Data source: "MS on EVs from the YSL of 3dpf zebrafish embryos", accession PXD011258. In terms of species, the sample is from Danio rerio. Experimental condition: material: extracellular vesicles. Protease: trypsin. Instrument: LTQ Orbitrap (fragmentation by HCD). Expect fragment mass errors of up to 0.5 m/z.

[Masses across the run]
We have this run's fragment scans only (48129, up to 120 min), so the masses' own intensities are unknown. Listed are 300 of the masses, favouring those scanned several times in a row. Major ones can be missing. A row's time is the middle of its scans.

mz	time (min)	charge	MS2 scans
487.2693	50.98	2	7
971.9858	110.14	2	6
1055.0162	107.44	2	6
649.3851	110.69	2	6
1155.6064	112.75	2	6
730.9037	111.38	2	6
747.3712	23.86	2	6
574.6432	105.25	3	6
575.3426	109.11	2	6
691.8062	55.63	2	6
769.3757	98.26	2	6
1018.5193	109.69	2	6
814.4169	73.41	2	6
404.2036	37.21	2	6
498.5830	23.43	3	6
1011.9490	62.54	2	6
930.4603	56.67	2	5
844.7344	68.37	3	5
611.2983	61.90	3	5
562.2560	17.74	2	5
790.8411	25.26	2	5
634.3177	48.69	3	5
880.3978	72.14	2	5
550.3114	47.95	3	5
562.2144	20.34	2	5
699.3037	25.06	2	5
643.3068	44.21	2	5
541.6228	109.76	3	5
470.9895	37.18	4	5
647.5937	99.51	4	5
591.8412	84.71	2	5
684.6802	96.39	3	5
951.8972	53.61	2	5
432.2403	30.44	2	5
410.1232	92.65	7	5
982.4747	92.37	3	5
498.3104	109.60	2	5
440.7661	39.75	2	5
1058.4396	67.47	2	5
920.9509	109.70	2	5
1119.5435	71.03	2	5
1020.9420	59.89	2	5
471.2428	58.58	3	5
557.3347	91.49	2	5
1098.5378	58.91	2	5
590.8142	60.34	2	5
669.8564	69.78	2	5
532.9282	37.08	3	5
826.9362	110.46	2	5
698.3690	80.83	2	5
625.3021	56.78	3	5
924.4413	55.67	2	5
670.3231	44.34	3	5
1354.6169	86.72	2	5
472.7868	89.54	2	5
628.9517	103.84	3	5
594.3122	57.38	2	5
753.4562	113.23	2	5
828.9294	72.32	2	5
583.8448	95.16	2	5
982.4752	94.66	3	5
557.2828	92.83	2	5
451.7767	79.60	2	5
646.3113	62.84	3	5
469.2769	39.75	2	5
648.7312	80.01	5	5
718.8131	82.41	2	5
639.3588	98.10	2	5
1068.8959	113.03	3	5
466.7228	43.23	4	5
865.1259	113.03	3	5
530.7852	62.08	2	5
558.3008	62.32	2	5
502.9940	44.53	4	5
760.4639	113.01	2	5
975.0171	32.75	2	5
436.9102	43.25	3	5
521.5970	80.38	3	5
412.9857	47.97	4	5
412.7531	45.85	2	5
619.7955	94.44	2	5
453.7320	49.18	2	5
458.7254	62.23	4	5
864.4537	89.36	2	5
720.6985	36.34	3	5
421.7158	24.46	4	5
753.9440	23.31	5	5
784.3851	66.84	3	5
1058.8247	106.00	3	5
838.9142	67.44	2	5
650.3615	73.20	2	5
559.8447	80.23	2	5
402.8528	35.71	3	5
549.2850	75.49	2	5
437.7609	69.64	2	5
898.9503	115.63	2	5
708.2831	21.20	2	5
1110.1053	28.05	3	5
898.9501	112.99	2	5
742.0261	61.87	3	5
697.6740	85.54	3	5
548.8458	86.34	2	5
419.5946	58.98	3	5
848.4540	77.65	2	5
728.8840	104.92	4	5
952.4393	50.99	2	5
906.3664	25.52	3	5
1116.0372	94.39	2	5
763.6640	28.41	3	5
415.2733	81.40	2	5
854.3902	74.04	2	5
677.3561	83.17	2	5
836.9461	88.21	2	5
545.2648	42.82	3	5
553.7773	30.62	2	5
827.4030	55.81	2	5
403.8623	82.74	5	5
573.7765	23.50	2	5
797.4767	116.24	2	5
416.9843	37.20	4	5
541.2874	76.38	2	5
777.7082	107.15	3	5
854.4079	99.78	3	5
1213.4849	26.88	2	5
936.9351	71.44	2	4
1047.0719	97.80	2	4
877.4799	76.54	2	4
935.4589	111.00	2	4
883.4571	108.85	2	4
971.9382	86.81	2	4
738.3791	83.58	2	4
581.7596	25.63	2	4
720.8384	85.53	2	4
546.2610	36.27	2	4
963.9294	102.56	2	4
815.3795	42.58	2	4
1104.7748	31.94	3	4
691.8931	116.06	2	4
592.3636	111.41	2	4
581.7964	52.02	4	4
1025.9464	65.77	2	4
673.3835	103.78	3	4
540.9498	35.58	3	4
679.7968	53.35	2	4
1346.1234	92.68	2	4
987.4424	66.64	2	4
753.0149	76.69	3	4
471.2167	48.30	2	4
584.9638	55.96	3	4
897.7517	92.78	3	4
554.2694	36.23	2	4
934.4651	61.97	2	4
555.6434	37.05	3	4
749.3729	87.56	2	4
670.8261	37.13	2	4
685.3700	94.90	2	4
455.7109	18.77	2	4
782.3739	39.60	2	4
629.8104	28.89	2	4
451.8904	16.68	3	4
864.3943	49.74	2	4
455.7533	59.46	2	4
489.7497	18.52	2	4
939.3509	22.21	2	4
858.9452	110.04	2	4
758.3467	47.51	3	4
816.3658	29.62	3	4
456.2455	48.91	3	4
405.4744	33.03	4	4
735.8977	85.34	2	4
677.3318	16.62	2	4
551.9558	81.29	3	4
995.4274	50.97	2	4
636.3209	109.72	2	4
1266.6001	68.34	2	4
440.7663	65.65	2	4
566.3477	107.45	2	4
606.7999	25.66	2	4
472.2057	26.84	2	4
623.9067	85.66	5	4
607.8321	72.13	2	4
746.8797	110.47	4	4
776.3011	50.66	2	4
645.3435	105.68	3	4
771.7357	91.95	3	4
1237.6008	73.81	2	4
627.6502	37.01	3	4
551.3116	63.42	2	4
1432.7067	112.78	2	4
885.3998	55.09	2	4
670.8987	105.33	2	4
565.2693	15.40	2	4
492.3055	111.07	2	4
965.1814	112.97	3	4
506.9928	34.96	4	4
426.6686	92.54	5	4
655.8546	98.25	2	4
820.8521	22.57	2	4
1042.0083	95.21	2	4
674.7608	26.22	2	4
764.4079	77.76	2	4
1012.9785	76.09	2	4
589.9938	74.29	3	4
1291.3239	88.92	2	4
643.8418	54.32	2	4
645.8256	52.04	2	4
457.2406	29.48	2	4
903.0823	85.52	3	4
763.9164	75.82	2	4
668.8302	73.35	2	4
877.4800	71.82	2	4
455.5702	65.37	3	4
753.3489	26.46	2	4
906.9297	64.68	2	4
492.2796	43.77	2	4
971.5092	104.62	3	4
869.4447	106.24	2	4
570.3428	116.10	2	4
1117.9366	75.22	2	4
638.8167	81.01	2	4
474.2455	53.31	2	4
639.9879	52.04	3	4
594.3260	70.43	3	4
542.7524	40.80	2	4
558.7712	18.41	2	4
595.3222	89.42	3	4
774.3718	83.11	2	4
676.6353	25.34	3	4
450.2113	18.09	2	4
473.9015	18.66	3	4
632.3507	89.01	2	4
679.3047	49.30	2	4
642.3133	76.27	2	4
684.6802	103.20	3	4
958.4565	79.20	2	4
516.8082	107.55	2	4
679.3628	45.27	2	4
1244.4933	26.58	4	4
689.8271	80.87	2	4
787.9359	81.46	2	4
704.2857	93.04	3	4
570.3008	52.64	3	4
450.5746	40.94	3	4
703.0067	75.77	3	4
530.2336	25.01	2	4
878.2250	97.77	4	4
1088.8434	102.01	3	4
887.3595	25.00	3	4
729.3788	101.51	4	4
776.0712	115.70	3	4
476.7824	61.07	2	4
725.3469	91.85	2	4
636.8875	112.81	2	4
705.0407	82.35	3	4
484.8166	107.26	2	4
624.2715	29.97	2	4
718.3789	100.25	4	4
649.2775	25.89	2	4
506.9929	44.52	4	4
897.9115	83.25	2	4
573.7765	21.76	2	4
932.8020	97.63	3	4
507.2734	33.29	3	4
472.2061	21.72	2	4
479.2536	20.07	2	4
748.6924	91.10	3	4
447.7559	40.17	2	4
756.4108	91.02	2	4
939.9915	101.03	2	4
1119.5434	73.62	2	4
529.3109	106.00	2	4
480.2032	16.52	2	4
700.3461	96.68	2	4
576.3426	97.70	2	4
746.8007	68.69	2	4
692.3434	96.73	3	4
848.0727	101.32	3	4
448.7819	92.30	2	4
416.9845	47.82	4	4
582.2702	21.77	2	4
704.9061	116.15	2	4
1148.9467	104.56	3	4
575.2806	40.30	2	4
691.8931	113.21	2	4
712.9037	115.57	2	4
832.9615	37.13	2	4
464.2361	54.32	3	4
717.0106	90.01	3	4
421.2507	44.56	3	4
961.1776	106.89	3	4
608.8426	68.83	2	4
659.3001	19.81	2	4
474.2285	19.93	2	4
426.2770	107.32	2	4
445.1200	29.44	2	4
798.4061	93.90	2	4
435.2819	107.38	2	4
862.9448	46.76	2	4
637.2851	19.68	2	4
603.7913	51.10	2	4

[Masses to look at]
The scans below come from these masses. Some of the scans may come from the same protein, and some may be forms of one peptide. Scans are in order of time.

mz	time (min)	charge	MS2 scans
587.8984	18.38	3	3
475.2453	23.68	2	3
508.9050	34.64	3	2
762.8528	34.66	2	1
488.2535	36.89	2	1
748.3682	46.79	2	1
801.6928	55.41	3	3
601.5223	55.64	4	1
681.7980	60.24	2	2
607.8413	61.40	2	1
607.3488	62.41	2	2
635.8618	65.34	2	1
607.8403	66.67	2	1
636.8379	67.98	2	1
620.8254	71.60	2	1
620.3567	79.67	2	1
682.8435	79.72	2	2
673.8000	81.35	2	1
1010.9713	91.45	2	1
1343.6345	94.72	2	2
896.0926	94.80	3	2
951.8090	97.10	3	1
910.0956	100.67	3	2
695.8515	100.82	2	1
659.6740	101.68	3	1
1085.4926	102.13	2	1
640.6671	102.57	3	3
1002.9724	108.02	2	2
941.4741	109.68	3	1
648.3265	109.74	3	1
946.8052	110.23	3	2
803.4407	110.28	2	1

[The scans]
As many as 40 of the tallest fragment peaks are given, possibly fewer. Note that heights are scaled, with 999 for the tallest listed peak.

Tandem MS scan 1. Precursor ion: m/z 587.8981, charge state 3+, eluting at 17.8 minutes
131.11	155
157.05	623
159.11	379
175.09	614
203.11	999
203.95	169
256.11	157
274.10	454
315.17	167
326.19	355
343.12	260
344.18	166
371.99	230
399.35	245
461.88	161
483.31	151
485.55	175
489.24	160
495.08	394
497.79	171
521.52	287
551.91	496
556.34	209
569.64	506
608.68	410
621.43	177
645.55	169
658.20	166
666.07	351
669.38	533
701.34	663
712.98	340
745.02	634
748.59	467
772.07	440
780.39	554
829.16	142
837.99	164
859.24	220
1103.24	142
Interpretation: SDASANLDEHTASHM(ox)C(cam) [near certain]
From: Apolipoprotein Bb, tandem duplicate 1 isoform X1 (apobb.1, A0A8M2B7H0)
Peaks accounted for: 203.11 is b2, 701.34 is y12++, 745.02 is y13++, 175.09 is a2, 780.39 is y14++, 274.10 is b3, 608.68 is y10++, 495.08 is y8++, 326.19 is y2, 666.07 is y11++, 343.12 is b4-H2O, 859.24 is y7, 621.43 is y5, 837.99 is y15++, 256.11 is b3-H2O, 1103.24 is y9

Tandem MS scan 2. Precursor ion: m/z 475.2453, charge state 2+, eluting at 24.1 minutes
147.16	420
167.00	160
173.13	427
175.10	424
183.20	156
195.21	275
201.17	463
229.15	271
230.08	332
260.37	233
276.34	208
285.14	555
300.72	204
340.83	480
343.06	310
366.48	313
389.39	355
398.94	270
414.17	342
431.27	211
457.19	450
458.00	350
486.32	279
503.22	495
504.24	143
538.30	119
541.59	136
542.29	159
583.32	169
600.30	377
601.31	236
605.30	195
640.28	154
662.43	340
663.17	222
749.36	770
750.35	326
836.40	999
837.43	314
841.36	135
Interpretation: LSSGTDELK [near certain]
From: Apolipoprotein Bb, tandem duplicate 1 isoform X1 (apobb.1, A0A8M2B7H0)
Peaks accounted for: 836.40 is y8, 749.36 is y7, 201.17 is b2, 173.13 is a2, 147.16 is y1, 389.39 is y3, 662.43 is y6, 750.35 is y7 isotope, 837.43 is y8 isotope, 486.32 is y4-H2O, 260.37 is y2, 605.30 is y5, 183.20 is b2-H2O

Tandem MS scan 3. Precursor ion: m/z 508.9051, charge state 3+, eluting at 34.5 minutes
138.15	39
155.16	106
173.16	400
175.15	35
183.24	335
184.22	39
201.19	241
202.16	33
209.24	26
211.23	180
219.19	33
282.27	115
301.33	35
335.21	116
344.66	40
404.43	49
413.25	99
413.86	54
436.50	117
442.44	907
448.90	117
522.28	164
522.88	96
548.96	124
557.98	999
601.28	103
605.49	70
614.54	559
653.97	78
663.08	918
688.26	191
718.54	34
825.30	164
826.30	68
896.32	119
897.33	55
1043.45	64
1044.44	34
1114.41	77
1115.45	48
Interpretation: AEPLAFAHSHEC(cam)R [near certain]
From: Apolipoprotein Bb, tandem duplicate 1 isoform X1 (apobb.1, A0A8M2B7H0)
Peaks accounted for: 557.98 is y9++, 663.08 is y11++, 442.44 is y11+++, 614.54 is y10++, 173.16 is a2, 201.19 is b2, 688.26 is y5, 522.28 is y8++ or b10-H2O++, 825.30 is y6, 548.96 is y9-H2O++, 896.32 is y7, 436.50 is y11-H2O+++ or y11-NH3+++, 448.90 is y7++, 335.21 is y2, 601.28 is y4, 413.25 is y6++, 653.97 is y11-H2O++, 1114.41 is y9, 605.49 is y10-H2O++, 826.30 is y6 isotope, 1043.45 is y8, 897.33 is y7 isotope, 1115.45 is y9 isotope, 344.66 is y5++, 301.33 is y4++, 175.15 is y1, 1044.44 is y8 isotope, 718.54 is y12-H2O++

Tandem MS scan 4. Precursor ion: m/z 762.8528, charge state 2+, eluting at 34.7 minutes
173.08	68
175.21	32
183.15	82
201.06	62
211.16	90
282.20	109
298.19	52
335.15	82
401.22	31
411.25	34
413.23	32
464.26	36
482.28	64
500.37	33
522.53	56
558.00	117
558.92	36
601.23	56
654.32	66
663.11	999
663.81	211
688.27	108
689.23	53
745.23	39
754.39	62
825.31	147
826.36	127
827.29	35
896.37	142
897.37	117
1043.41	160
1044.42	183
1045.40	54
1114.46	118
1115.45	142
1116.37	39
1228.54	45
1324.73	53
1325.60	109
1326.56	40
Same neutral mass as scan 3, at another charge and at about the same time. Shared peaks include that scan's y5, y6, y6++, y7, y8, y9, y9++ and y11++.
Interpretation: AEPLAFAHSHEC(cam)R [near certain]
From: Apolipoprotein Bb, tandem duplicate 1 isoform X1 (apobb.1, A0A8M2B7H0)
Peaks accounted for: 663.11 is y11++, 1044.42 is b10-NH3, 1043.41 is y8, 825.31 is y6, 896.37 is y7, 1114.46 is y9, 558.00 is y9++, 688.27 is y5, 183.15 is b2-H2O, 335.15 is y2, 173.08 is a2, 482.28 is b5, 201.06 is b2, 601.23 is y4, 1045.40 is b10-NH3 isotope, 689.23 is y5 isotope, 1324.73 is y11, 298.19 is b3, 411.25 is b4, 175.21 is y1, 413.23 is y6++

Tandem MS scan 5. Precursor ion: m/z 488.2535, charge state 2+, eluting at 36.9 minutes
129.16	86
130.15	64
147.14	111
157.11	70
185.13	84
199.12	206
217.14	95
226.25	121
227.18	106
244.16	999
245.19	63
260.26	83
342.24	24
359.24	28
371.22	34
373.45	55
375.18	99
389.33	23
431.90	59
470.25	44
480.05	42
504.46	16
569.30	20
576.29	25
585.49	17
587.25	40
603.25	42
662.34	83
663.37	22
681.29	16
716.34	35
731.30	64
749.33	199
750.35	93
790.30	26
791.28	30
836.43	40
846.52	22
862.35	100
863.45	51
Compared with scan 2, the neutral mass is about 26.02 Da heavier. Shared peaks include scan 2's y1, y2, y3, y6, y7 and y8. Shifted by that mass: scan 2's b2 to 227.18.
Interpretation: (+26)-LSSGTDELK [likely]
From: Apolipoprotein Bb, tandem duplicate 1 isoform X1 (apobb.1, A0A8M2B7H0), if the peptide is right
Peaks accounted for: 199.12 is a2, 749.33 is y7, 147.14 is y1, 227.18 is b2, 375.18 is y7++, 750.35 is y7 isotope, 129.16 is y1-H2O, 260.26 is y2, 662.34 is y6, 731.30 is y7-H2O, 836.43 is y8, 587.25 is b6, 716.34 is b7, 389.33 is y3, 663.37 is y6 isotope, 569.30 is b6-H2O

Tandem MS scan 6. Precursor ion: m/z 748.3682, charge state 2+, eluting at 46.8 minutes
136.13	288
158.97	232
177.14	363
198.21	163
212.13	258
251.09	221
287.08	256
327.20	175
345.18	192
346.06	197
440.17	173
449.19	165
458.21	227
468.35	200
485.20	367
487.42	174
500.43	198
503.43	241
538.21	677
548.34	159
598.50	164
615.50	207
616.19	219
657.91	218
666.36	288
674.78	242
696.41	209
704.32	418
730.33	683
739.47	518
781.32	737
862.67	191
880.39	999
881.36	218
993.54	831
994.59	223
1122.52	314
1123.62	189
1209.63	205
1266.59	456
Interpretation: ASAGSELVDKPTYSA [near certain]
From: Apolipoprotein Bb, tandem duplicate 1 isoform X1 (apobb.1, A0A8M2B7H0)
Peaks accounted for: 880.39 is y8, 993.54 is y9, 781.32 is y7, 538.21 is y5, 739.47 is parent-H2O++, 1266.59 is y12, 704.32 is b14++ or y14-H2O++, 485.20 is b6-H2O, 177.14 is y2, 1122.52 is y10, 666.36 is y6, 136.13 is imm. Y, 212.13 is b3-H2O, 287.08 is b4, 158.97 is b2, 994.59 is y9 isotope, 616.19 is b7, 881.36 is y8 isotope, 1209.63 is y11, 346.06 is a5, 1123.62 is y10 isotope

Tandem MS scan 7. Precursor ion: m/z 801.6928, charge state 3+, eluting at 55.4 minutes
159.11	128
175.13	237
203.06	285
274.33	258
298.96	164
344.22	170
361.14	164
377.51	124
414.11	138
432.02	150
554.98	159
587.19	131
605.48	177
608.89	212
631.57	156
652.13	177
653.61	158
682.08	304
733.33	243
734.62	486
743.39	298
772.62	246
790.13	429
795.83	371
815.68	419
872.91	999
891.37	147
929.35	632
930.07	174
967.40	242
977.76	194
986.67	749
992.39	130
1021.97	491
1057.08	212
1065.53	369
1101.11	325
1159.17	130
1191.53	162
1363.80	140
Against scan 1, the neutral mass is about 641.38 Da heavier. Shared peaks include that scan's b2. Shifted by that mass, divided by the ion's charge: that scan's y2 to 967.40 (y8 here), y8++ to 815.68 (y14++ here), y10++ to 929.35 (y16++ here), y11++ to 986.67 (y17++ here), y12++ to 1021.97 (y18++ here).
Interpretation: SDASANLDEHTASHMC(cam)SLSLTR [near certain]
From: Apolipoprotein Bb, tandem duplicate 1 isoform X1 (apobb.1, A0A8M2B7H0)
Peaks accounted for: 872.91 is y15++, 986.67 is y17++, 929.35 is y16++, 1021.97 is y18++, 734.62 is y20+++, 815.68 is y14++, 795.83 is parent-H2O+++, 1065.53 is y19++, 1101.11 is y20++, 682.08 is y12++ or y18+++, 203.06 is b2, 967.40 is y8, 175.13 is y1, 361.14 is b4, 1191.53 is y10, 432.02 is b5, 1363.80 is y12, 414.11 is b5-H2O

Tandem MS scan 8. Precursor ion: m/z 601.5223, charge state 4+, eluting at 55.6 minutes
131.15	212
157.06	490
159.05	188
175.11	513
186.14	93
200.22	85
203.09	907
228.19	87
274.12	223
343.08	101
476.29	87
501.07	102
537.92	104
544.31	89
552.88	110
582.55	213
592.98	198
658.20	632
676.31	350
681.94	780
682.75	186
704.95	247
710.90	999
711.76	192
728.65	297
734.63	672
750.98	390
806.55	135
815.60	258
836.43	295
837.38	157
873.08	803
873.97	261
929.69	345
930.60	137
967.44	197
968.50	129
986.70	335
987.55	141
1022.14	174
Same neutral mass as scan 7, in a different charge state and at about the same time. Shared peaks include that scan's y1, y8, y14++, y15++, y16++, y17++, y18++ and y20+++.
Interpretation: SDASANLDEHTASHMC(cam)SLSLTR [near certain]
From: Apolipoprotein Bb, tandem duplicate 1 isoform X1 (apobb.1, A0A8M2B7H0)
Peaks accounted for: 710.90 is y19+++, 203.09 is b2, 873.08 is y15++, 681.94 is y18+++, 734.63 is y20+++, 658.20 is y17+++, 175.11 is y1, 157.06 is y1-H2O, 750.98 is y13++, 676.31 is y6, 929.69 is y16++, 986.70 is y17++, 836.43 is y7, 815.60 is y14++, 274.12 is b3, 582.55 is y15+++, 967.44 is y8, 1022.14 is y18++, 837.38 is y7 isotope, 806.55 is y14-H2O++, 968.50 is y8 isotope, 552.88 is y9++, 501.07 is y13+++, 343.08 is b4-H2O, 476.29 is y4

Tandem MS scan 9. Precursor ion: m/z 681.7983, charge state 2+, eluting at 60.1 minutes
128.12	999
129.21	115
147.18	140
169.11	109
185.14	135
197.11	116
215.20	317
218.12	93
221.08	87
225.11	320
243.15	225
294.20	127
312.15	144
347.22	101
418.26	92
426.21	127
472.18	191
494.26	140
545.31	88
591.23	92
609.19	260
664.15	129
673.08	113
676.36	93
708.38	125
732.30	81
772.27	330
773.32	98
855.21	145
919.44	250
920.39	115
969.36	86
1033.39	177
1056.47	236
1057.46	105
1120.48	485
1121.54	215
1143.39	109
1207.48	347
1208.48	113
Interpretation: (ac)-LSSNFYDM(ox)EAK [very likely]
From: Apolipoprotein Bb, tandem duplicate 1 isoform X1 (apobb.1, A0A8M2B7H0)
Peaks accounted for: 128.12 is a1, 1120.48 is y9, 1207.48 is y10, 772.27 is y6, 225.11 is b2-H2O, 215.20 is a2, 609.19 is y5, 919.44 is y7, 243.15 is b2, 1121.54 is y9 isotope, 1033.39 is y8, 312.15 is b3-H2O, 147.18 is y1, 494.26 is y4, 426.21 is b4-H2O, 920.39 is y7 isotope, 673.08 is parent-H2O++, 1208.48 is y10 isotope, 347.22 is y3, 773.32 is y6 isotope, 218.12 is y2, 591.23 is b5 or y5-H2O

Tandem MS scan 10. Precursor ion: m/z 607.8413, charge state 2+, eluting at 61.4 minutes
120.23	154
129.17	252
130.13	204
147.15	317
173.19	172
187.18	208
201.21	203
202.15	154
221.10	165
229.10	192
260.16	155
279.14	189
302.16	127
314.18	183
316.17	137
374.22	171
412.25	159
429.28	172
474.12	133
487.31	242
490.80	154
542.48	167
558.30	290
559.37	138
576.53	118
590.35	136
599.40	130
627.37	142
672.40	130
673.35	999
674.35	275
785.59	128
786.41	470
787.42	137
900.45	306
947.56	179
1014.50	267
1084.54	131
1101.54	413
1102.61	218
Interpretation: ISNNLN(deam)ALNIK [very likely]
From: Apolipoprotein Bb, tandem duplicate 1 isoform X1 (apobb.1, A0A8M2B7H0)
Peaks accounted for: 673.35 is y6, 786.41 is y7, 1101.54 is y10, 147.15 is y1, 900.45 is y8, 558.30 is y5, 674.35 is y6 isotope, 1014.50 is y9, 129.17 is y1-H2O, 487.31 is y4, 1102.61 is y10 isotope, 201.21 is b2, 173.19 is a2, 429.28 is b4, 374.22 is y3, 412.25 is b4-NH3, 260.16 is y2, 559.37 is y5 isotope, 787.42 is y7 isotope, 1084.54 is y10-NH3

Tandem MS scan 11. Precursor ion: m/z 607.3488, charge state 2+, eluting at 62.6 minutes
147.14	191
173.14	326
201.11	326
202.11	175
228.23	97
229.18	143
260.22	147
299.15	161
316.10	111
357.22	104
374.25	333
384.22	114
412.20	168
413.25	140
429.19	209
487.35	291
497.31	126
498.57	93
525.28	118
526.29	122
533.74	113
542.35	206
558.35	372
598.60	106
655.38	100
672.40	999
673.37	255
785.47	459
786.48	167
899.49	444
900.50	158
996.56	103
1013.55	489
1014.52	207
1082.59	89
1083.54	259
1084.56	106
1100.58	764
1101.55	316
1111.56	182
Relative to scan 10, the neutral mass is about 0.99 Da lighter. Recurring here: scan 10's b2, b4, y1, y2, y3, y4 and y5.
Interpretation: ISNNLNALNIK [near certain]
From: Apolipoprotein Bb, tandem duplicate 1 isoform X1 (apobb.1, A0A8M2B7H0)
Peaks accounted for: 672.40 is y6, 1100.58 is y10, 1013.55 is y9, 785.47 is y7, 899.49 is y8, 558.35 is y5, 374.25 is y3, 201.11 is b2, 173.14 is a2, 1101.55 is y10 isotope, 487.35 is y4, 1083.54 is y10-NH3, 673.37 is y6 isotope, 429.19 is b4, 1014.52 is y9 isotope, 542.35 is b5, 147.14 is y1, 412.20 is b4-NH3, 786.48 is y7 isotope, 900.50 is y8 isotope, 260.22 is y2, 525.28 is b5-NH3, 1084.56 is y10-NH3 isotope, 598.60 is parent-H2O++, 357.22 is y3-NH3, 996.56 is y9-NH3, 655.38 is y6-NH3, 1082.59 is y10-H2O

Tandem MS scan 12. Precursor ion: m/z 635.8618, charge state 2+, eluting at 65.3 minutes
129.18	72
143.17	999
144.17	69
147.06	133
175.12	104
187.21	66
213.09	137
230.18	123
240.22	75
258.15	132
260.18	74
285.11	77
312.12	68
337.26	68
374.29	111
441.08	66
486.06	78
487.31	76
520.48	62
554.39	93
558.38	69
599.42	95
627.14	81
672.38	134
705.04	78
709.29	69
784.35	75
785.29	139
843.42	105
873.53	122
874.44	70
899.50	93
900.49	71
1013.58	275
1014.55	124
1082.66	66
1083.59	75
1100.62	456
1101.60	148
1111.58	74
Against scan 11, this peptide measures about 57.03 Da heavier. Shared peaks include that scan's y3, y4, y5, y6, y7, y8, y9 and y10. Shifted by that mass: scan 11's b2 to 258.15, b5 to 599.42.
Interpretation: (cam)-ISNNLNALNIK [very likely]
From: Apolipoprotein Bb, tandem duplicate 1 isoform X1 (apobb.1, A0A8M2B7H0)
Peaks accounted for: 143.17 is a1, 1100.62 is y10, 1013.58 is y9, 1101.60 is y10 isotope, 785.29 is y7, 672.38 is y6, 147.06 is y1, 258.15 is b2, 1014.55 is y9 isotope, 230.18 is a2, 374.29 is y3, 599.42 is b5, 899.50 is y8, 627.14 is parent-H2O++, 487.31 is y4, 784.35 is b7, 240.22 is b2-H2O, 1083.59 is y10-NH3, 260.18 is y2, 129.18 is y1-H2O, 558.38 is y5, 1082.66 is y10-H2O

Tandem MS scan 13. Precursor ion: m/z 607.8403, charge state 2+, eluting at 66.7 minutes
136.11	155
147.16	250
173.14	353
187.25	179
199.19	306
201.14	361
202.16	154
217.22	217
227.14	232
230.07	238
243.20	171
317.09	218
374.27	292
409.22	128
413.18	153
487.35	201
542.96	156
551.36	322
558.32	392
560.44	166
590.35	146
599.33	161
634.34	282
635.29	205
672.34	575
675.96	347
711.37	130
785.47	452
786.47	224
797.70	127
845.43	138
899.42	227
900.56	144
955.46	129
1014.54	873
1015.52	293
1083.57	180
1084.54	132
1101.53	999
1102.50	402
The same precursor as scan 10, but 5 min later. A modification may sit on another residue here, which would move the fragments between the two sites. The peaks in common include scan 10's b2, y1, y3, y4, y5, y9 and y10.
Interpretation: ISNN(deam)LNALNIK [toss-up]; or ISN(deam)NLNALNIK [toss-up]
Positional isomers that this scan does not fully resolve.
From: Apolipoprotein Bb, tandem duplicate 1 isoform X1 (apobb.1, A0A8M2B7H0)
Fragments explained for the leading candidate: 1101.53 is y10, 1014.54 is y9, 672.34 is y6, 785.47 is y7, 1102.50 is y10 isotope, 558.32 is y5, 201.14 is b2, 173.14 is a2, 551.36 is y10++, 1015.52 is y9 isotope, 374.27 is y3, 147.16 is y1, 786.47 is y7 isotope, 487.35 is y4, 1083.57 is y10-H2O, 243.20 is y2-NH3, 413.18 is b4-NH3, 711.37 is b7-NH3, 955.46 is b9

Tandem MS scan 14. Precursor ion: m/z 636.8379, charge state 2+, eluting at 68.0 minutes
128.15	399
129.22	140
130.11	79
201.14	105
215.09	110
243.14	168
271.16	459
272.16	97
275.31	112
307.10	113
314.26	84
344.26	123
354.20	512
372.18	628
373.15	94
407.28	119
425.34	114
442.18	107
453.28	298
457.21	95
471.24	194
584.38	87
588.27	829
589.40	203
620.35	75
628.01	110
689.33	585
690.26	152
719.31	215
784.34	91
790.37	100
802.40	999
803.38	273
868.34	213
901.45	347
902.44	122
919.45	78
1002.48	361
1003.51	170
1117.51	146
Interpretation: (ac)-IDTVLTPSEQK [very likely]
From: Apolipoprotein Bb, tandem duplicate 1 isoform X1 (apobb.1, A0A8M2B7H0)
Peaks accounted for: 802.40 is y7, 588.27 is y5, 372.18 is b3, 689.33 is y6, 354.20 is b3-H2O, 271.16 is b2, 128.15 is a1, 1002.48 is y9, 901.45 is y8, 453.28 is b4-H2O, 803.38 is y7 isotope, 589.40 is y5 isotope, 471.24 is b4, 1003.51 is y9 isotope, 243.14 is a2, 690.26 is y6 isotope, 1117.51 is y10, 344.26 is a3, 902.44 is y8 isotope, 275.31 is y2, 628.01 is parent-H2O++, 442.18 is y8-H2O++, 373.15 is b3 isotope, 784.34 is y7-H2O, 584.38 is b5

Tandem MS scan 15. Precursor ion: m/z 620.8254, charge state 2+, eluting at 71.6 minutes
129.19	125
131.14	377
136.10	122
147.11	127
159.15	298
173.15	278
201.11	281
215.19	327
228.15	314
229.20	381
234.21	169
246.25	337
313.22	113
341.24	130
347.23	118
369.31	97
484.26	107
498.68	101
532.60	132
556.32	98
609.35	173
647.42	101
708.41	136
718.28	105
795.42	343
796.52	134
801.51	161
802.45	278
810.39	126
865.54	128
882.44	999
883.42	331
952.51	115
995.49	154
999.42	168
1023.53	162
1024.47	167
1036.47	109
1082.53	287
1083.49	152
Interpretation: SASLSSVDFISK [near certain]
From: Apolipoprotein Bb, tandem duplicate 1 isoform X1 (apobb.1, A0A8M2B7H0)
Peaks accounted for: 882.44 is y8, 131.14 is a2, 795.42 is y7, 246.25 is b3, 883.42 is y8 isotope, 228.15 is b3-H2O, 159.15 is b2, 1082.53 is y10, 609.35 is y5, 234.21 is y2, 995.49 is y9, 1083.49 is y10 isotope, 708.41 is y6, 796.52 is y7 isotope, 341.24 is b4-H2O, 865.54 is y8-NH3, 147.11 is y1, 129.19 is y1-H2O, 347.23 is y3

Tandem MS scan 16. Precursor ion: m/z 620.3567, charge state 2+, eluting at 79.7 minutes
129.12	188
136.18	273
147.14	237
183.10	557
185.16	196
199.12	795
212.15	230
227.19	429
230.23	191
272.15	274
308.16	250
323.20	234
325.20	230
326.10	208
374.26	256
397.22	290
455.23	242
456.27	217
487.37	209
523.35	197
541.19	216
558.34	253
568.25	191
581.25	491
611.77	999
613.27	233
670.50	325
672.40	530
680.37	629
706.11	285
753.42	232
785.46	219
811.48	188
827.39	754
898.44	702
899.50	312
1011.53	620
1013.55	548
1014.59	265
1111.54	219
Against scan 11, the neutral mass is about 26.02 Da heavier. The peaks in common include scan 11's y1, y3, y4, y5, y6, y7, y8 and y9. Moved by the same mass: scan 11's b2 to 227.19, b4 to 455.23, b5 to 568.25.
Interpretation: (+26)-ISNNLNALNIK [very likely]
From: Apolipoprotein Bb, tandem duplicate 1 isoform X1 (apobb.1, A0A8M2B7H0)
Peaks accounted for: 611.77 is parent-H2O++, 199.12 is a2, 1013.55 is y9, 672.40 is y6, 227.19 is b2, 899.50 is y8, 1014.59 is y9 isotope, 374.26 is y3, 558.34 is y5, 455.23 is b4, 147.14 is y1, 323.20 is b3-H2O, 753.42 is b7, 785.46 is y7, 487.37 is y4, 568.25 is b5, 129.12 is y1-H2O

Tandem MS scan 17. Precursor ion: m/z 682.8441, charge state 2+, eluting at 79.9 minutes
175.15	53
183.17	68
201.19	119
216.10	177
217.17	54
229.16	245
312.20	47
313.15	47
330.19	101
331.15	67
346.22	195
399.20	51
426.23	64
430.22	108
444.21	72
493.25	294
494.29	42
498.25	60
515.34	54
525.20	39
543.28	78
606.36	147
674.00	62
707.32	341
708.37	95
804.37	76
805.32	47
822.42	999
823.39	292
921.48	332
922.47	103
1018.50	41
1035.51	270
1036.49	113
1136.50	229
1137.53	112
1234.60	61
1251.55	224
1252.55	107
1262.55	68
Interpretation: IDTNVDTLFGNR [near certain]
From: Apolipoprotein Bb, tandem duplicate 1 isoform X1 (apobb.1, A0A8M2B7H0)
Peaks accounted for: 822.42 is y7, 707.32 is y6, 921.48 is y8, 493.25 is y4, 823.39 is y7 isotope, 1035.51 is y9, 229.16 is b2, 1136.50 is y10, 1251.55 is y11, 346.22 is y3, 606.36 is y5, 201.19 is a2, 1036.49 is y9 isotope, 1137.53 is y10 isotope, 1252.55 is y11 isotope, 922.47 is y8 isotope, 330.19 is b3, 708.37 is y6 isotope, 543.28 is b5, 804.37 is y7-H2O, 444.21 is b4, 426.23 is b4-H2O, 674.00 is parent-H2O++, 1234.60 is y11-NH3, 515.34 is a5, 175.15 is y1, 312.20 is b3-H2O, 494.29 is y4 isotope, 1018.50 is y9-NH3, 525.20 is b5-H2O

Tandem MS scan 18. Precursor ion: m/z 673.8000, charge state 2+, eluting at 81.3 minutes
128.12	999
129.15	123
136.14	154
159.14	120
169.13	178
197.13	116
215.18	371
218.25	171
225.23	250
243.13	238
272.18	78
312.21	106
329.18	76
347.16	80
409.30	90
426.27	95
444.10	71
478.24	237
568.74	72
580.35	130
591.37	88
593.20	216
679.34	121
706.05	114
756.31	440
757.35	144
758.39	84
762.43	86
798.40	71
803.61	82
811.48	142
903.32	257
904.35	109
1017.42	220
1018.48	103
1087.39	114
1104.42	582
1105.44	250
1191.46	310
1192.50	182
Relative to scan 9, this peptide measures about 16.00 Da lighter. Recurring here: that scan's b2, y2 and y3. Moved by the same mass: scan 9's y4 to 478.24, y5 to 593.20, y6 to 756.31, y7 to 903.32, y8 to 1017.42.
Interpretation: (ac)-LSSNFYDMEAK [very likely]
From: Apolipoprotein Bb, tandem duplicate 1 isoform X1 (apobb.1, A0A8M2B7H0)
Peaks accounted for: 128.12 is a1, 1104.42 is y9, 756.31 is y6, 215.18 is a2, 1191.46 is y10, 903.32 is y7, 225.23 is b2-H2O, 1105.44 is y9 isotope, 243.13 is b2, 478.24 is y4, 1017.42 is y8, 593.20 is y5, 1192.50 is y10 isotope, 218.25 is y2, 136.14 is imm. Y, 757.35 is y6 isotope, 1087.39 is y9-NH3, 904.35 is y7 isotope, 312.21 is b3-H2O, 1018.48 is y8 isotope, 426.27 is b4-H2O, 591.37 is b5, 347.16 is y3, 329.18 is y3-H2O, 444.10 is b4

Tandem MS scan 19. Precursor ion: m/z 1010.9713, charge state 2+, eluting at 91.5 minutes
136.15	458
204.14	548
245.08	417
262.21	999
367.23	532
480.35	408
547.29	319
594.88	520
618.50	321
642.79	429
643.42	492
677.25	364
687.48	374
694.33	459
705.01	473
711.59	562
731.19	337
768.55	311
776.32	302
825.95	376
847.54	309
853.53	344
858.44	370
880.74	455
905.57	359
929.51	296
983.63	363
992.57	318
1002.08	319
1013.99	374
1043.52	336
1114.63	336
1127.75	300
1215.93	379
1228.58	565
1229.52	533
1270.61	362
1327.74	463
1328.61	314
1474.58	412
Interpretation: FNVDAM(ox)VNADGDLYLYGK [near certain]
From: Apolipoprotein Bb, tandem duplicate 1 isoform X1 (apobb.1, A0A8M2B7H0)
Peaks accounted for: 262.21 is b2, 1228.58 is y11, 204.14 is y2, 1229.52 is y11 isotope, 367.23 is y3, 643.42 is y5, 1327.74 is y12, 694.33 is b6, 136.15 is imm. Y, 880.74 is y16++, 1474.58 is y13, 480.35 is y4, 677.25 is b6-NH3, 1043.52 is y9, 1114.63 is y10, 547.29 is b5, 1002.08 is parent-H2O++, 1328.61 is y12 isotope

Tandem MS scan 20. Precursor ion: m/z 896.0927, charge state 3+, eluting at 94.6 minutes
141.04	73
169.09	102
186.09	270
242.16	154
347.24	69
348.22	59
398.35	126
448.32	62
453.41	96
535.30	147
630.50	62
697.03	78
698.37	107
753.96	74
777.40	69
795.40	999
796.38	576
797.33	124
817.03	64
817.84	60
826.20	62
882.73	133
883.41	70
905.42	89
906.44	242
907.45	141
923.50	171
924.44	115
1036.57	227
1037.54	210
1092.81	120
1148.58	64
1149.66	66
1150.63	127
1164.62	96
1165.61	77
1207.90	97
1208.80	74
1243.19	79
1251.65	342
Interpretation: ANSDDGTYVHDFSLQLQPYSTSLK [near certain]
From: Apolipoprotein Bb, tandem duplicate 1 isoform X1 (apobb.1, A0A8M2B7H0)
Peaks accounted for: 795.40 is y7, 796.38 is y7 isotope, 186.09 is b2, 906.44 is y8-NH3 or b9-NH3, 1036.57 is y9, 923.50 is y8, 242.16 is y2-H2O, 535.30 is y5, 882.73 is y15++ or b16++, 398.35 is y7++, 1092.81 is y19++, 924.44 is y8 isotope, 698.37 is y6, 169.09 is b2-NH3, 1207.90 is y21++, 1164.62 is y10, 905.42 is b9-H2O or y8-H2O, 1165.61 is y10 isotope, 777.40 is y7-H2O, 347.24 is y3, 817.03 is b15-H2O++, 826.20 is b15++, 448.32 is y4

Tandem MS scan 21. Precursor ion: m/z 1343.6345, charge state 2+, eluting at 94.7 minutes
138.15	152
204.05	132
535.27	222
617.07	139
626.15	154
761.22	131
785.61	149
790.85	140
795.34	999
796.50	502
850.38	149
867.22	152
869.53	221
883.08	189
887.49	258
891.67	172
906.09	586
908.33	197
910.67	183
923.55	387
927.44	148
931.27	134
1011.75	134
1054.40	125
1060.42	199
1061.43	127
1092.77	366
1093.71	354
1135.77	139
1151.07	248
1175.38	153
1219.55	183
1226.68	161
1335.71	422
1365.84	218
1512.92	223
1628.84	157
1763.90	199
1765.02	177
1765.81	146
Same neutral mass as scan 20, at another charge and at about the same time. Shared peaks include scan 20's y5, y7, y8 and y19++.
Interpretation: ANSDDGTYVHDFSLQLQPYSTSLK [very likely]
From: Apolipoprotein Bb, tandem duplicate 1 isoform X1 (apobb.1, A0A8M2B7H0)
Peaks accounted for: 795.34 is y7, 796.50 is y7 isotope, 923.55 is y8, 1092.77 is y19++, 535.27 is y5, 1060.42 is b10, 1763.90 is y15, 1765.02 is y15 isotope, 1175.38 is b11, 1061.43 is b10 isotope

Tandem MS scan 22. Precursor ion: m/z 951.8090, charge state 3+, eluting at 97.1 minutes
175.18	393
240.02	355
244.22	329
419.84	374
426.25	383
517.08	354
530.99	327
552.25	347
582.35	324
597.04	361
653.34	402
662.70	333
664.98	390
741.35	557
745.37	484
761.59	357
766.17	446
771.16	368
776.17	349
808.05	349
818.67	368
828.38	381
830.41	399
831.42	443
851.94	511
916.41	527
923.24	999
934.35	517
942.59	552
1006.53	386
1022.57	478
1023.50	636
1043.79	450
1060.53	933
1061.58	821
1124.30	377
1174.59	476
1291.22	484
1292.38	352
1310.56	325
Interpretation: (cam)-ISLEHTGQVGLDEDEISGDGNLLGSIK [long shot]; or ISLEH(cam)TGQVGLDEDEISGDGNLLGSIK [long shot]
Positional isomers that this scan does not fully resolve.
From: Apolipoprotein Bb, tandem duplicate 1 isoform X1 (apobb.1, A0A8M2B7H0), if the peptide is right
Fragments explained for the leading candidate: 923.24 is b8, 1060.53 is y11, 916.41 is y9, 1022.57 is b9, 831.42 is y16++, 597.04 is b11++, 517.08 is y5, 776.17 is b14++

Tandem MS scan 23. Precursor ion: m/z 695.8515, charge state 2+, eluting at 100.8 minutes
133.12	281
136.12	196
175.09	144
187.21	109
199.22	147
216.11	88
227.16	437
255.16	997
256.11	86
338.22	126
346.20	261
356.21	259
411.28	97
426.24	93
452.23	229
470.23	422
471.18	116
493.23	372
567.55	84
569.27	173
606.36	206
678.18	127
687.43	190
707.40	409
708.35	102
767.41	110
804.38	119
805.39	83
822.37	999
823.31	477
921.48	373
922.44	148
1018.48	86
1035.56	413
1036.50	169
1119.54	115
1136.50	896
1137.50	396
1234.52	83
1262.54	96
Relative to scan 17, this peptide measures about 26.01 Da heavier. The peaks in common include scan 17's y3, y4, y5, y6, y7, y8, y9 and y10. Shifted by that mass: that scan's b2 to 255.16, b3 to 356.21, b4 to 470.23, b5 to 569.27.
Interpretation: (+26)-IDTNVDTLFGNR [very likely]
From: Apolipoprotein Bb, tandem duplicate 1 isoform X1 (apobb.1, A0A8M2B7H0)
Peaks accounted for: 822.37 is y7, 255.16 is b2, 1136.50 is y10, 823.31 is y7 isotope, 227.16 is a2, 470.23 is b4, 1035.56 is y9, 707.40 is y6, 1137.50 is y10 isotope, 921.48 is y8, 493.23 is y4, 346.20 is y3, 356.21 is b3, 452.23 is b4-H2O, 606.36 is y5, 569.27 is b5, 1036.50 is y9 isotope, 922.44 is y8 isotope, 175.09 is y1, 338.22 is b3-H2O, 804.38 is y7-H2O, 471.18 is b4 isotope, 1119.54 is y10-NH3, 767.41 is b7-H2O, 708.35 is y6 isotope, 1018.48 is y9-NH3, 1234.52 is y11-NH3

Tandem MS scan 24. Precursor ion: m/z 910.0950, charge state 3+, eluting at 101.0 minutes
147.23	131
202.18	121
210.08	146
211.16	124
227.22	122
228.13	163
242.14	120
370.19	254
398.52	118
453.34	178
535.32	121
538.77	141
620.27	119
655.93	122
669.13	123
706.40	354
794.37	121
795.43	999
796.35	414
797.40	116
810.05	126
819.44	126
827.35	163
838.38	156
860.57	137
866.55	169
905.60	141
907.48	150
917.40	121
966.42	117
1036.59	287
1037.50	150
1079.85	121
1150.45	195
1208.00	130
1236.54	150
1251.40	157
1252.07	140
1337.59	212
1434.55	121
Interpretation: (ac)-ANSDDGTYVHDFSLQLQPYSTSLK [long shot]
From: Apolipoprotein Bb, tandem duplicate 1 isoform X1 (apobb.1, A0A8M2B7H0), if the peptide is right
Peaks accounted for: 795.43 is y7, 796.35 is y7 isotope, 1036.59 is y9, 1150.45 is y20++, 228.13 is b2, 1251.40 is y22++, 1037.50 is y9 isotope, 210.08 is b2-H2O, 147.23 is y1, 1208.00 is y21++, 535.32 is y5, 1434.55 is b13-NH3, 242.14 is y2-H2O, 398.52 is y7++

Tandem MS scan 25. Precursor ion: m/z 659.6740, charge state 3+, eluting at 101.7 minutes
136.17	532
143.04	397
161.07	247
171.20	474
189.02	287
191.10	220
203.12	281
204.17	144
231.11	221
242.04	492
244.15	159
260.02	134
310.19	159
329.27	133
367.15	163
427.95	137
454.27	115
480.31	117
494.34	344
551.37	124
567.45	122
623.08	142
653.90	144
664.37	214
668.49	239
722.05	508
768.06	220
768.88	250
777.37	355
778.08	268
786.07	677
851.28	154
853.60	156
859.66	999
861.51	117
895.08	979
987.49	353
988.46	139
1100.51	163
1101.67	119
Interpretation: STAFQDNLIH(cam)VAELAYK [toss-up]; or STAFQDNLIHVAELAYK(cam) [long shot]
Positional isomers that this scan does not fully resolve.
From: Apolipoprotein Bb, tandem duplicate 1 isoform X1 (apobb.1, A0A8M2B7H0), if the peptide is right
Fragments explained for the leading candidate: 859.66 is y14++, 895.08 is y15++, 786.07 is y13++, 136.17 is imm. Y, 722.05 is y12++, 242.04 is b3-H2O, 987.49 is y8, 494.34 is y4 or y8++, 189.02 is b2, 161.07 is a2, 191.10 is y3++, 664.37 is y11++, 1100.51 is y9, 310.19 is y2, 653.90 is parent-H2O+++, 988.46 is y8 isotope, 260.02 is b3, 1101.67 is y9 isotope

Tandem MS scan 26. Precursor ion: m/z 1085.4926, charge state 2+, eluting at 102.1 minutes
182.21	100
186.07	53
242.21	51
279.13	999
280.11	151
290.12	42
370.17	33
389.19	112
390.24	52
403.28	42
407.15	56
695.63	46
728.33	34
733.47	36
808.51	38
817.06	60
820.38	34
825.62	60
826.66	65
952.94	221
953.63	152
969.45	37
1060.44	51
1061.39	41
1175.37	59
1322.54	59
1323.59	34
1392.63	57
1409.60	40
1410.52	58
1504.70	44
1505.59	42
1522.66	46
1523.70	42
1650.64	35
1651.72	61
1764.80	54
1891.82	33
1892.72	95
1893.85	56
Compared with scan 21, the neutral mass is about 516.28 Da lighter. The peaks in common include scan 21's b10 and b11. Shifted by that mass: scan 21's y7 to 279.13 (y2 here), y8 to 407.15 (y3 here).
Interpretation: ANSDDGTYVHDFSLQLQPY [near certain]
From: Apolipoprotein Bb, tandem duplicate 1 isoform X1 (apobb.1, A0A8M2B7H0)
Peaks accounted for: 279.13 is y2, 389.19 is y3-H2O, 182.21 is y1, 1322.54 is b12, 1175.37 is b11, 1392.63 is b13-NH3, 407.15 is y3, 1764.80 is y15-H2O, 186.07 is b2, 1060.44 is b10, 1522.66 is b14, 1504.70 is b14-H2O, 1523.70 is b14 isotope, 1061.39 is b10 isotope, 1409.60 is b13, 1650.64 is b15, 1323.59 is b12 isotope, 370.17 is b4-H2O, 1891.82 is b17

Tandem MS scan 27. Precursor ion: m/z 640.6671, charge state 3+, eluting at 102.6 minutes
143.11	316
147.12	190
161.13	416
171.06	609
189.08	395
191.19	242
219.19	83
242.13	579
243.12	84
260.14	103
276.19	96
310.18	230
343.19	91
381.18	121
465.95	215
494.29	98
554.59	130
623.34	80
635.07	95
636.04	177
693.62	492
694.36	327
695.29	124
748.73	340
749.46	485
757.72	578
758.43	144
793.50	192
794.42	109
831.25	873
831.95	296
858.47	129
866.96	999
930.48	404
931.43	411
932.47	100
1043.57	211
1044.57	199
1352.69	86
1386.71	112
Interpretation: STAFQDNLIHVAELAYK [near certain]
From: Apolipoprotein Bb, tandem duplicate 1 isoform X1 (apobb.1, A0A8M2B7H0)
Peaks accounted for: 831.25 is y14++, 171.06 is b2-H2O, 242.13 is b3-H2O, 757.72 is y13++, 693.62 is y12++, 161.13 is a2, 930.48 is y8, 189.08 is b2, 694.36 is y6, 191.19 is y3++, 310.18 is y2, 465.95 is y8++, 1043.57 is y9, 793.50 is y7, 147.12 is y1, 636.04 is y11++, 554.59 is y14+++, 695.29 is y6 isotope, 381.18 is y3, 794.42 is y7 isotope, 260.14 is b3, 494.29 is y4, 623.34 is y5

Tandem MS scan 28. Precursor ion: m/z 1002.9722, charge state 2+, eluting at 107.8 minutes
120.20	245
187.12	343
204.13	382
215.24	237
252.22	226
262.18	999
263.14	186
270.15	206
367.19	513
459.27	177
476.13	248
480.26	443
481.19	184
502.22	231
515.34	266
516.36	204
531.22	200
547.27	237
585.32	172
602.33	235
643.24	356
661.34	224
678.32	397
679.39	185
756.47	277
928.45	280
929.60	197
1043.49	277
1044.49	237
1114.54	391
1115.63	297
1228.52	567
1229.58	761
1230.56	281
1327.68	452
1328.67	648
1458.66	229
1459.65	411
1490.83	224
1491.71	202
Against scan 19, this peptide measures about 16.00 Da lighter. The peaks in common include that scan's y2, y3, y4, y5, y9, y10, y11 and y12. Moved by the same mass: scan 19's b6 to 678.32, y13 to 1458.66.
Interpretation: FNVDAMVNADGDLYLYGK [near certain]
From: Apolipoprotein Bb, tandem duplicate 1 isoform X1 (apobb.1, A0A8M2B7H0)
Peaks accounted for: 262.18 is b2, 1228.52 is y11, 367.19 is y3, 1327.68 is y12, 480.26 is y4, 678.32 is b6, 1114.54 is y10, 204.13 is y2, 643.24 is y5, 187.12 is y2-NH3, 1115.63 is y10 isotope, 928.45 is y8, 1043.49 is y9, 756.47 is y6, 476.13 is b4, 547.27 is b5, 1458.66 is y13, 661.34 is b6-NH3, 679.39 is b6 isotope, 481.19 is y4 isotope, 459.27 is b4-NH3

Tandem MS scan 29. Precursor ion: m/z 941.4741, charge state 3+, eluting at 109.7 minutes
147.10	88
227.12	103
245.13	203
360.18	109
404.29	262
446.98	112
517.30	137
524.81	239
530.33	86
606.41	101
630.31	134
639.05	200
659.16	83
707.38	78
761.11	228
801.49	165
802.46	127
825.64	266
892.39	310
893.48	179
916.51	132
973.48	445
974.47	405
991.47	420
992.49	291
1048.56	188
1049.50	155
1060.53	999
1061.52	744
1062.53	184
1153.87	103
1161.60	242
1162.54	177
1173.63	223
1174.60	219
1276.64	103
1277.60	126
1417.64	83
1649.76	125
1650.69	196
Interpretation: (+26)-ISLEHTGQVGLDEDEISGDGNLLGSIK [likely]
From: Apolipoprotein Bb, tandem duplicate 1 isoform X1 (apobb.1, A0A8M2B7H0), if the peptide is right
Peaks accounted for: 1060.53 is y11, 1061.52 is y11 isotope, 973.48 is y10, 991.47 is b9, 892.39 is b8, 992.49 is b9 isotope, 825.64 is b15++, 404.29 is y4, 1161.60 is b11, 524.81 is b10++, 761.11 is b14++, 1173.63 is y12, 639.05 is b12++, 1048.56 is b10, 893.48 is b8 isotope, 1162.54 is b11 isotope, 801.49 is y8, 1049.50 is b10 isotope, 517.30 is y5, 630.31 is y6, 916.51 is y9, 1649.76 is b15, 446.98 is b8++, 1276.64 is b12, 227.12 is b2, 1153.87 is b22++, 606.41 is b5, 147.10 is y1, 1417.64 is y14, 707.38 is b6

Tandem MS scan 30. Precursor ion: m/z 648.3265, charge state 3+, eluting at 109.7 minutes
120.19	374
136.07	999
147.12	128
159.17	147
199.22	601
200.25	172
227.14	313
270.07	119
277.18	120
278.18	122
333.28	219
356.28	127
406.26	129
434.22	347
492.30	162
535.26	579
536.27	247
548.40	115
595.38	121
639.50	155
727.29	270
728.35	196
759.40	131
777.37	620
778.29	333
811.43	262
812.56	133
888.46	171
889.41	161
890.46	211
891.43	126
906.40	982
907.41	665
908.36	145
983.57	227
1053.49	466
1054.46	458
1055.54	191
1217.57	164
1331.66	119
Interpretation: LLEASVNYFEEITTGEK [near certain]
From: Apolipoprotein Bb, tandem duplicate 1 isoform X1 (apobb.1, A0A8M2B7H0)
Peaks accounted for: 136.07 is imm. Y, 906.40 is y8, 907.41 is y8 isotope, 777.37 is y7, 199.22 is a2, 535.26 is y5, 1053.49 is y9, 120.19 is imm. F, 434.22 is y4, 778.29 is y7 isotope, 227.14 is b2, 727.29 is b7, 536.27 is y5 isotope, 333.28 is y3, 890.46 is b8, 639.50 is b11-H2O++, 147.12 is y1, 356.28 is b3, 891.43 is b8 isotope, 595.38 is b6-H2O

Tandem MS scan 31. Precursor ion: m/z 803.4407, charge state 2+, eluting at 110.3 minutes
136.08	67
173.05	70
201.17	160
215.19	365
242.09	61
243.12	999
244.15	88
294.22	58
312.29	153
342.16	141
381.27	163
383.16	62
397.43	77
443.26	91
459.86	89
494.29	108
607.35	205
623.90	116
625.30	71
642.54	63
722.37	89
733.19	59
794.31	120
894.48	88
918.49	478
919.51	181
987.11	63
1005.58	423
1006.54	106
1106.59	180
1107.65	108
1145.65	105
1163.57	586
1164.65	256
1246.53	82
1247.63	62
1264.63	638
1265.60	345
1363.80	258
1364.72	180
Interpretation: IEVTGTSPVDLLSFK [near certain]
From: Apolipoprotein Bb, tandem duplicate 1 isoform X1 (apobb.1, A0A8M2B7H0)
Peaks accounted for: 243.12 is b2, 1264.63 is y12, 1163.57 is y11, 918.49 is y8, 1005.58 is y9, 215.19 is a2, 1265.60 is y12 isotope, 1363.80 is y13, 1164.65 is y11 isotope, 607.35 is y5, 919.51 is y8 isotope, 1106.59 is y10, 1364.72 is y13 isotope, 381.27 is y3, 342.16 is b3, 794.31 is parent-H2O++, 623.90 is y12-H2O++, 1107.65 is y10 isotope, 494.29 is y4, 1006.54 is y9 isotope, 1145.65 is y11-H2O, 443.26 is b4, 459.86 is y8++, 722.37 is y6, 294.22 is y2

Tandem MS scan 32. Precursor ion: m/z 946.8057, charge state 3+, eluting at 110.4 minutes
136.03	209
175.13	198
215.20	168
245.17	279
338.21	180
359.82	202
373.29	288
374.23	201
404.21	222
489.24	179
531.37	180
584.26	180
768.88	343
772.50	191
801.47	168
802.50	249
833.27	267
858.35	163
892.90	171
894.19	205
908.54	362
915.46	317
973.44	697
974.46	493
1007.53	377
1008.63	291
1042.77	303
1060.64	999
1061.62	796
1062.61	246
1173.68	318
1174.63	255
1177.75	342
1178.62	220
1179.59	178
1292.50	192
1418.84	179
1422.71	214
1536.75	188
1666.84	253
Interpretation: unidentified

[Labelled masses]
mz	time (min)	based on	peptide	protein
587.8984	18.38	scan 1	SDASANLDEHTASHM(ox)C(cam)	apobb.1
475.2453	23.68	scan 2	LSSGTDELK	apobb.1
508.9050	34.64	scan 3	AEPLAFAHSHEC(cam)R	apobb.1
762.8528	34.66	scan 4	AEPLAFAHSHEC(cam)R	apobb.1
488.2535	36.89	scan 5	(+26)-LSSGTDELK (uncertain)	apobb.1, if the peptide is right
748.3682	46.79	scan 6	ASAGSELVDKPTYSA	apobb.1
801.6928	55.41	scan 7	SDASANLDEHTASHMC(cam)SLSLTR	apobb.1
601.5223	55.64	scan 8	SDASANLDEHTASHMC(cam)SLSLTR	apobb.1
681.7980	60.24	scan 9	(ac)-LSSNFYDM(ox)EAK	apobb.1
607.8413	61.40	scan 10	ISNNLN(deam)ALNIK	apobb.1
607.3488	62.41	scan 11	ISNNLNALNIK	apobb.1
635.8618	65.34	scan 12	(cam)-ISNNLNALNIK	apobb.1
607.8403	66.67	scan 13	ISNN(deam)LNALNIK (site uncertain)	apobb.1
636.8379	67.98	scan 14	(ac)-IDTVLTPSEQK	apobb.1
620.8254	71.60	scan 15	SASLSSVDFISK	apobb.1
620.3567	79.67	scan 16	(+26)-ISNNLNALNIK	apobb.1
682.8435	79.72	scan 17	IDTNVDTLFGNR	apobb.1
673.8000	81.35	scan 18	(ac)-LSSNFYDMEAK	apobb.1
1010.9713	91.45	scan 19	FNVDAM(ox)VNADGDLYLYGK	apobb.1
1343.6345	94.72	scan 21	ANSDDGTYVHDFSLQLQPYSTSLK	apobb.1
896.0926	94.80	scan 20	ANSDDGTYVHDFSLQLQPYSTSLK	apobb.1
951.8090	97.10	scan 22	(cam)-ISLEHTGQVGLDEDEISGDGNLLGSIK (only a guess)	apobb.1, if the peptide is right
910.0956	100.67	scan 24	(ac)-ANSDDGTYVHDFSLQLQPYSTSLK (only a guess)	apobb.1, if the peptide is right
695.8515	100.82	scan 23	(+26)-IDTNVDTLFGNR	apobb.1
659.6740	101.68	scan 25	STAFQDNLIH(cam)VAELAYK (only a guess)	apobb.1, if the peptide is right
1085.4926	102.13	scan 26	ANSDDGTYVHDFSLQLQPY	apobb.1
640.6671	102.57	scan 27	STAFQDNLIHVAELAYK	apobb.1
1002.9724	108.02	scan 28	FNVDAMVNADGDLYLYGK	apobb.1
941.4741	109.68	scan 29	(+26)-ISLEHTGQVGLDEDEISGDGNLLGSIK (uncertain)	apobb.1, if the peptide is right
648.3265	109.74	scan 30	LLEASVNYFEEITTGEK	apobb.1
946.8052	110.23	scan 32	no label	-
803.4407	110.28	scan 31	IEVTGTSPVDLLSFK	apobb.1

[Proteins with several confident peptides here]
- Scans 1, 2, 3, 4, 6, 7, 8, 9, 10, 11, 12, 13, 14, 15, 16, 17, 18, 19, 20, 21, 23, 26, 27, 28, 30 and 31: 16 peptides of Apolipoprotein Bb, tandem duplicate 1 isoform X1 (apobb.1, A0A8M2B7H0). These scans cover residues 1304-1329, 1331-1345, 1372-1388, 1490-1506, 1542-1553, 1571-1592, 1647-1693, 1715-1723, 1791-1808, 1821-1833 and 1854-1864 of its 3739 residues. Scans 5, 22, 24, 25 and 29 may belong here too.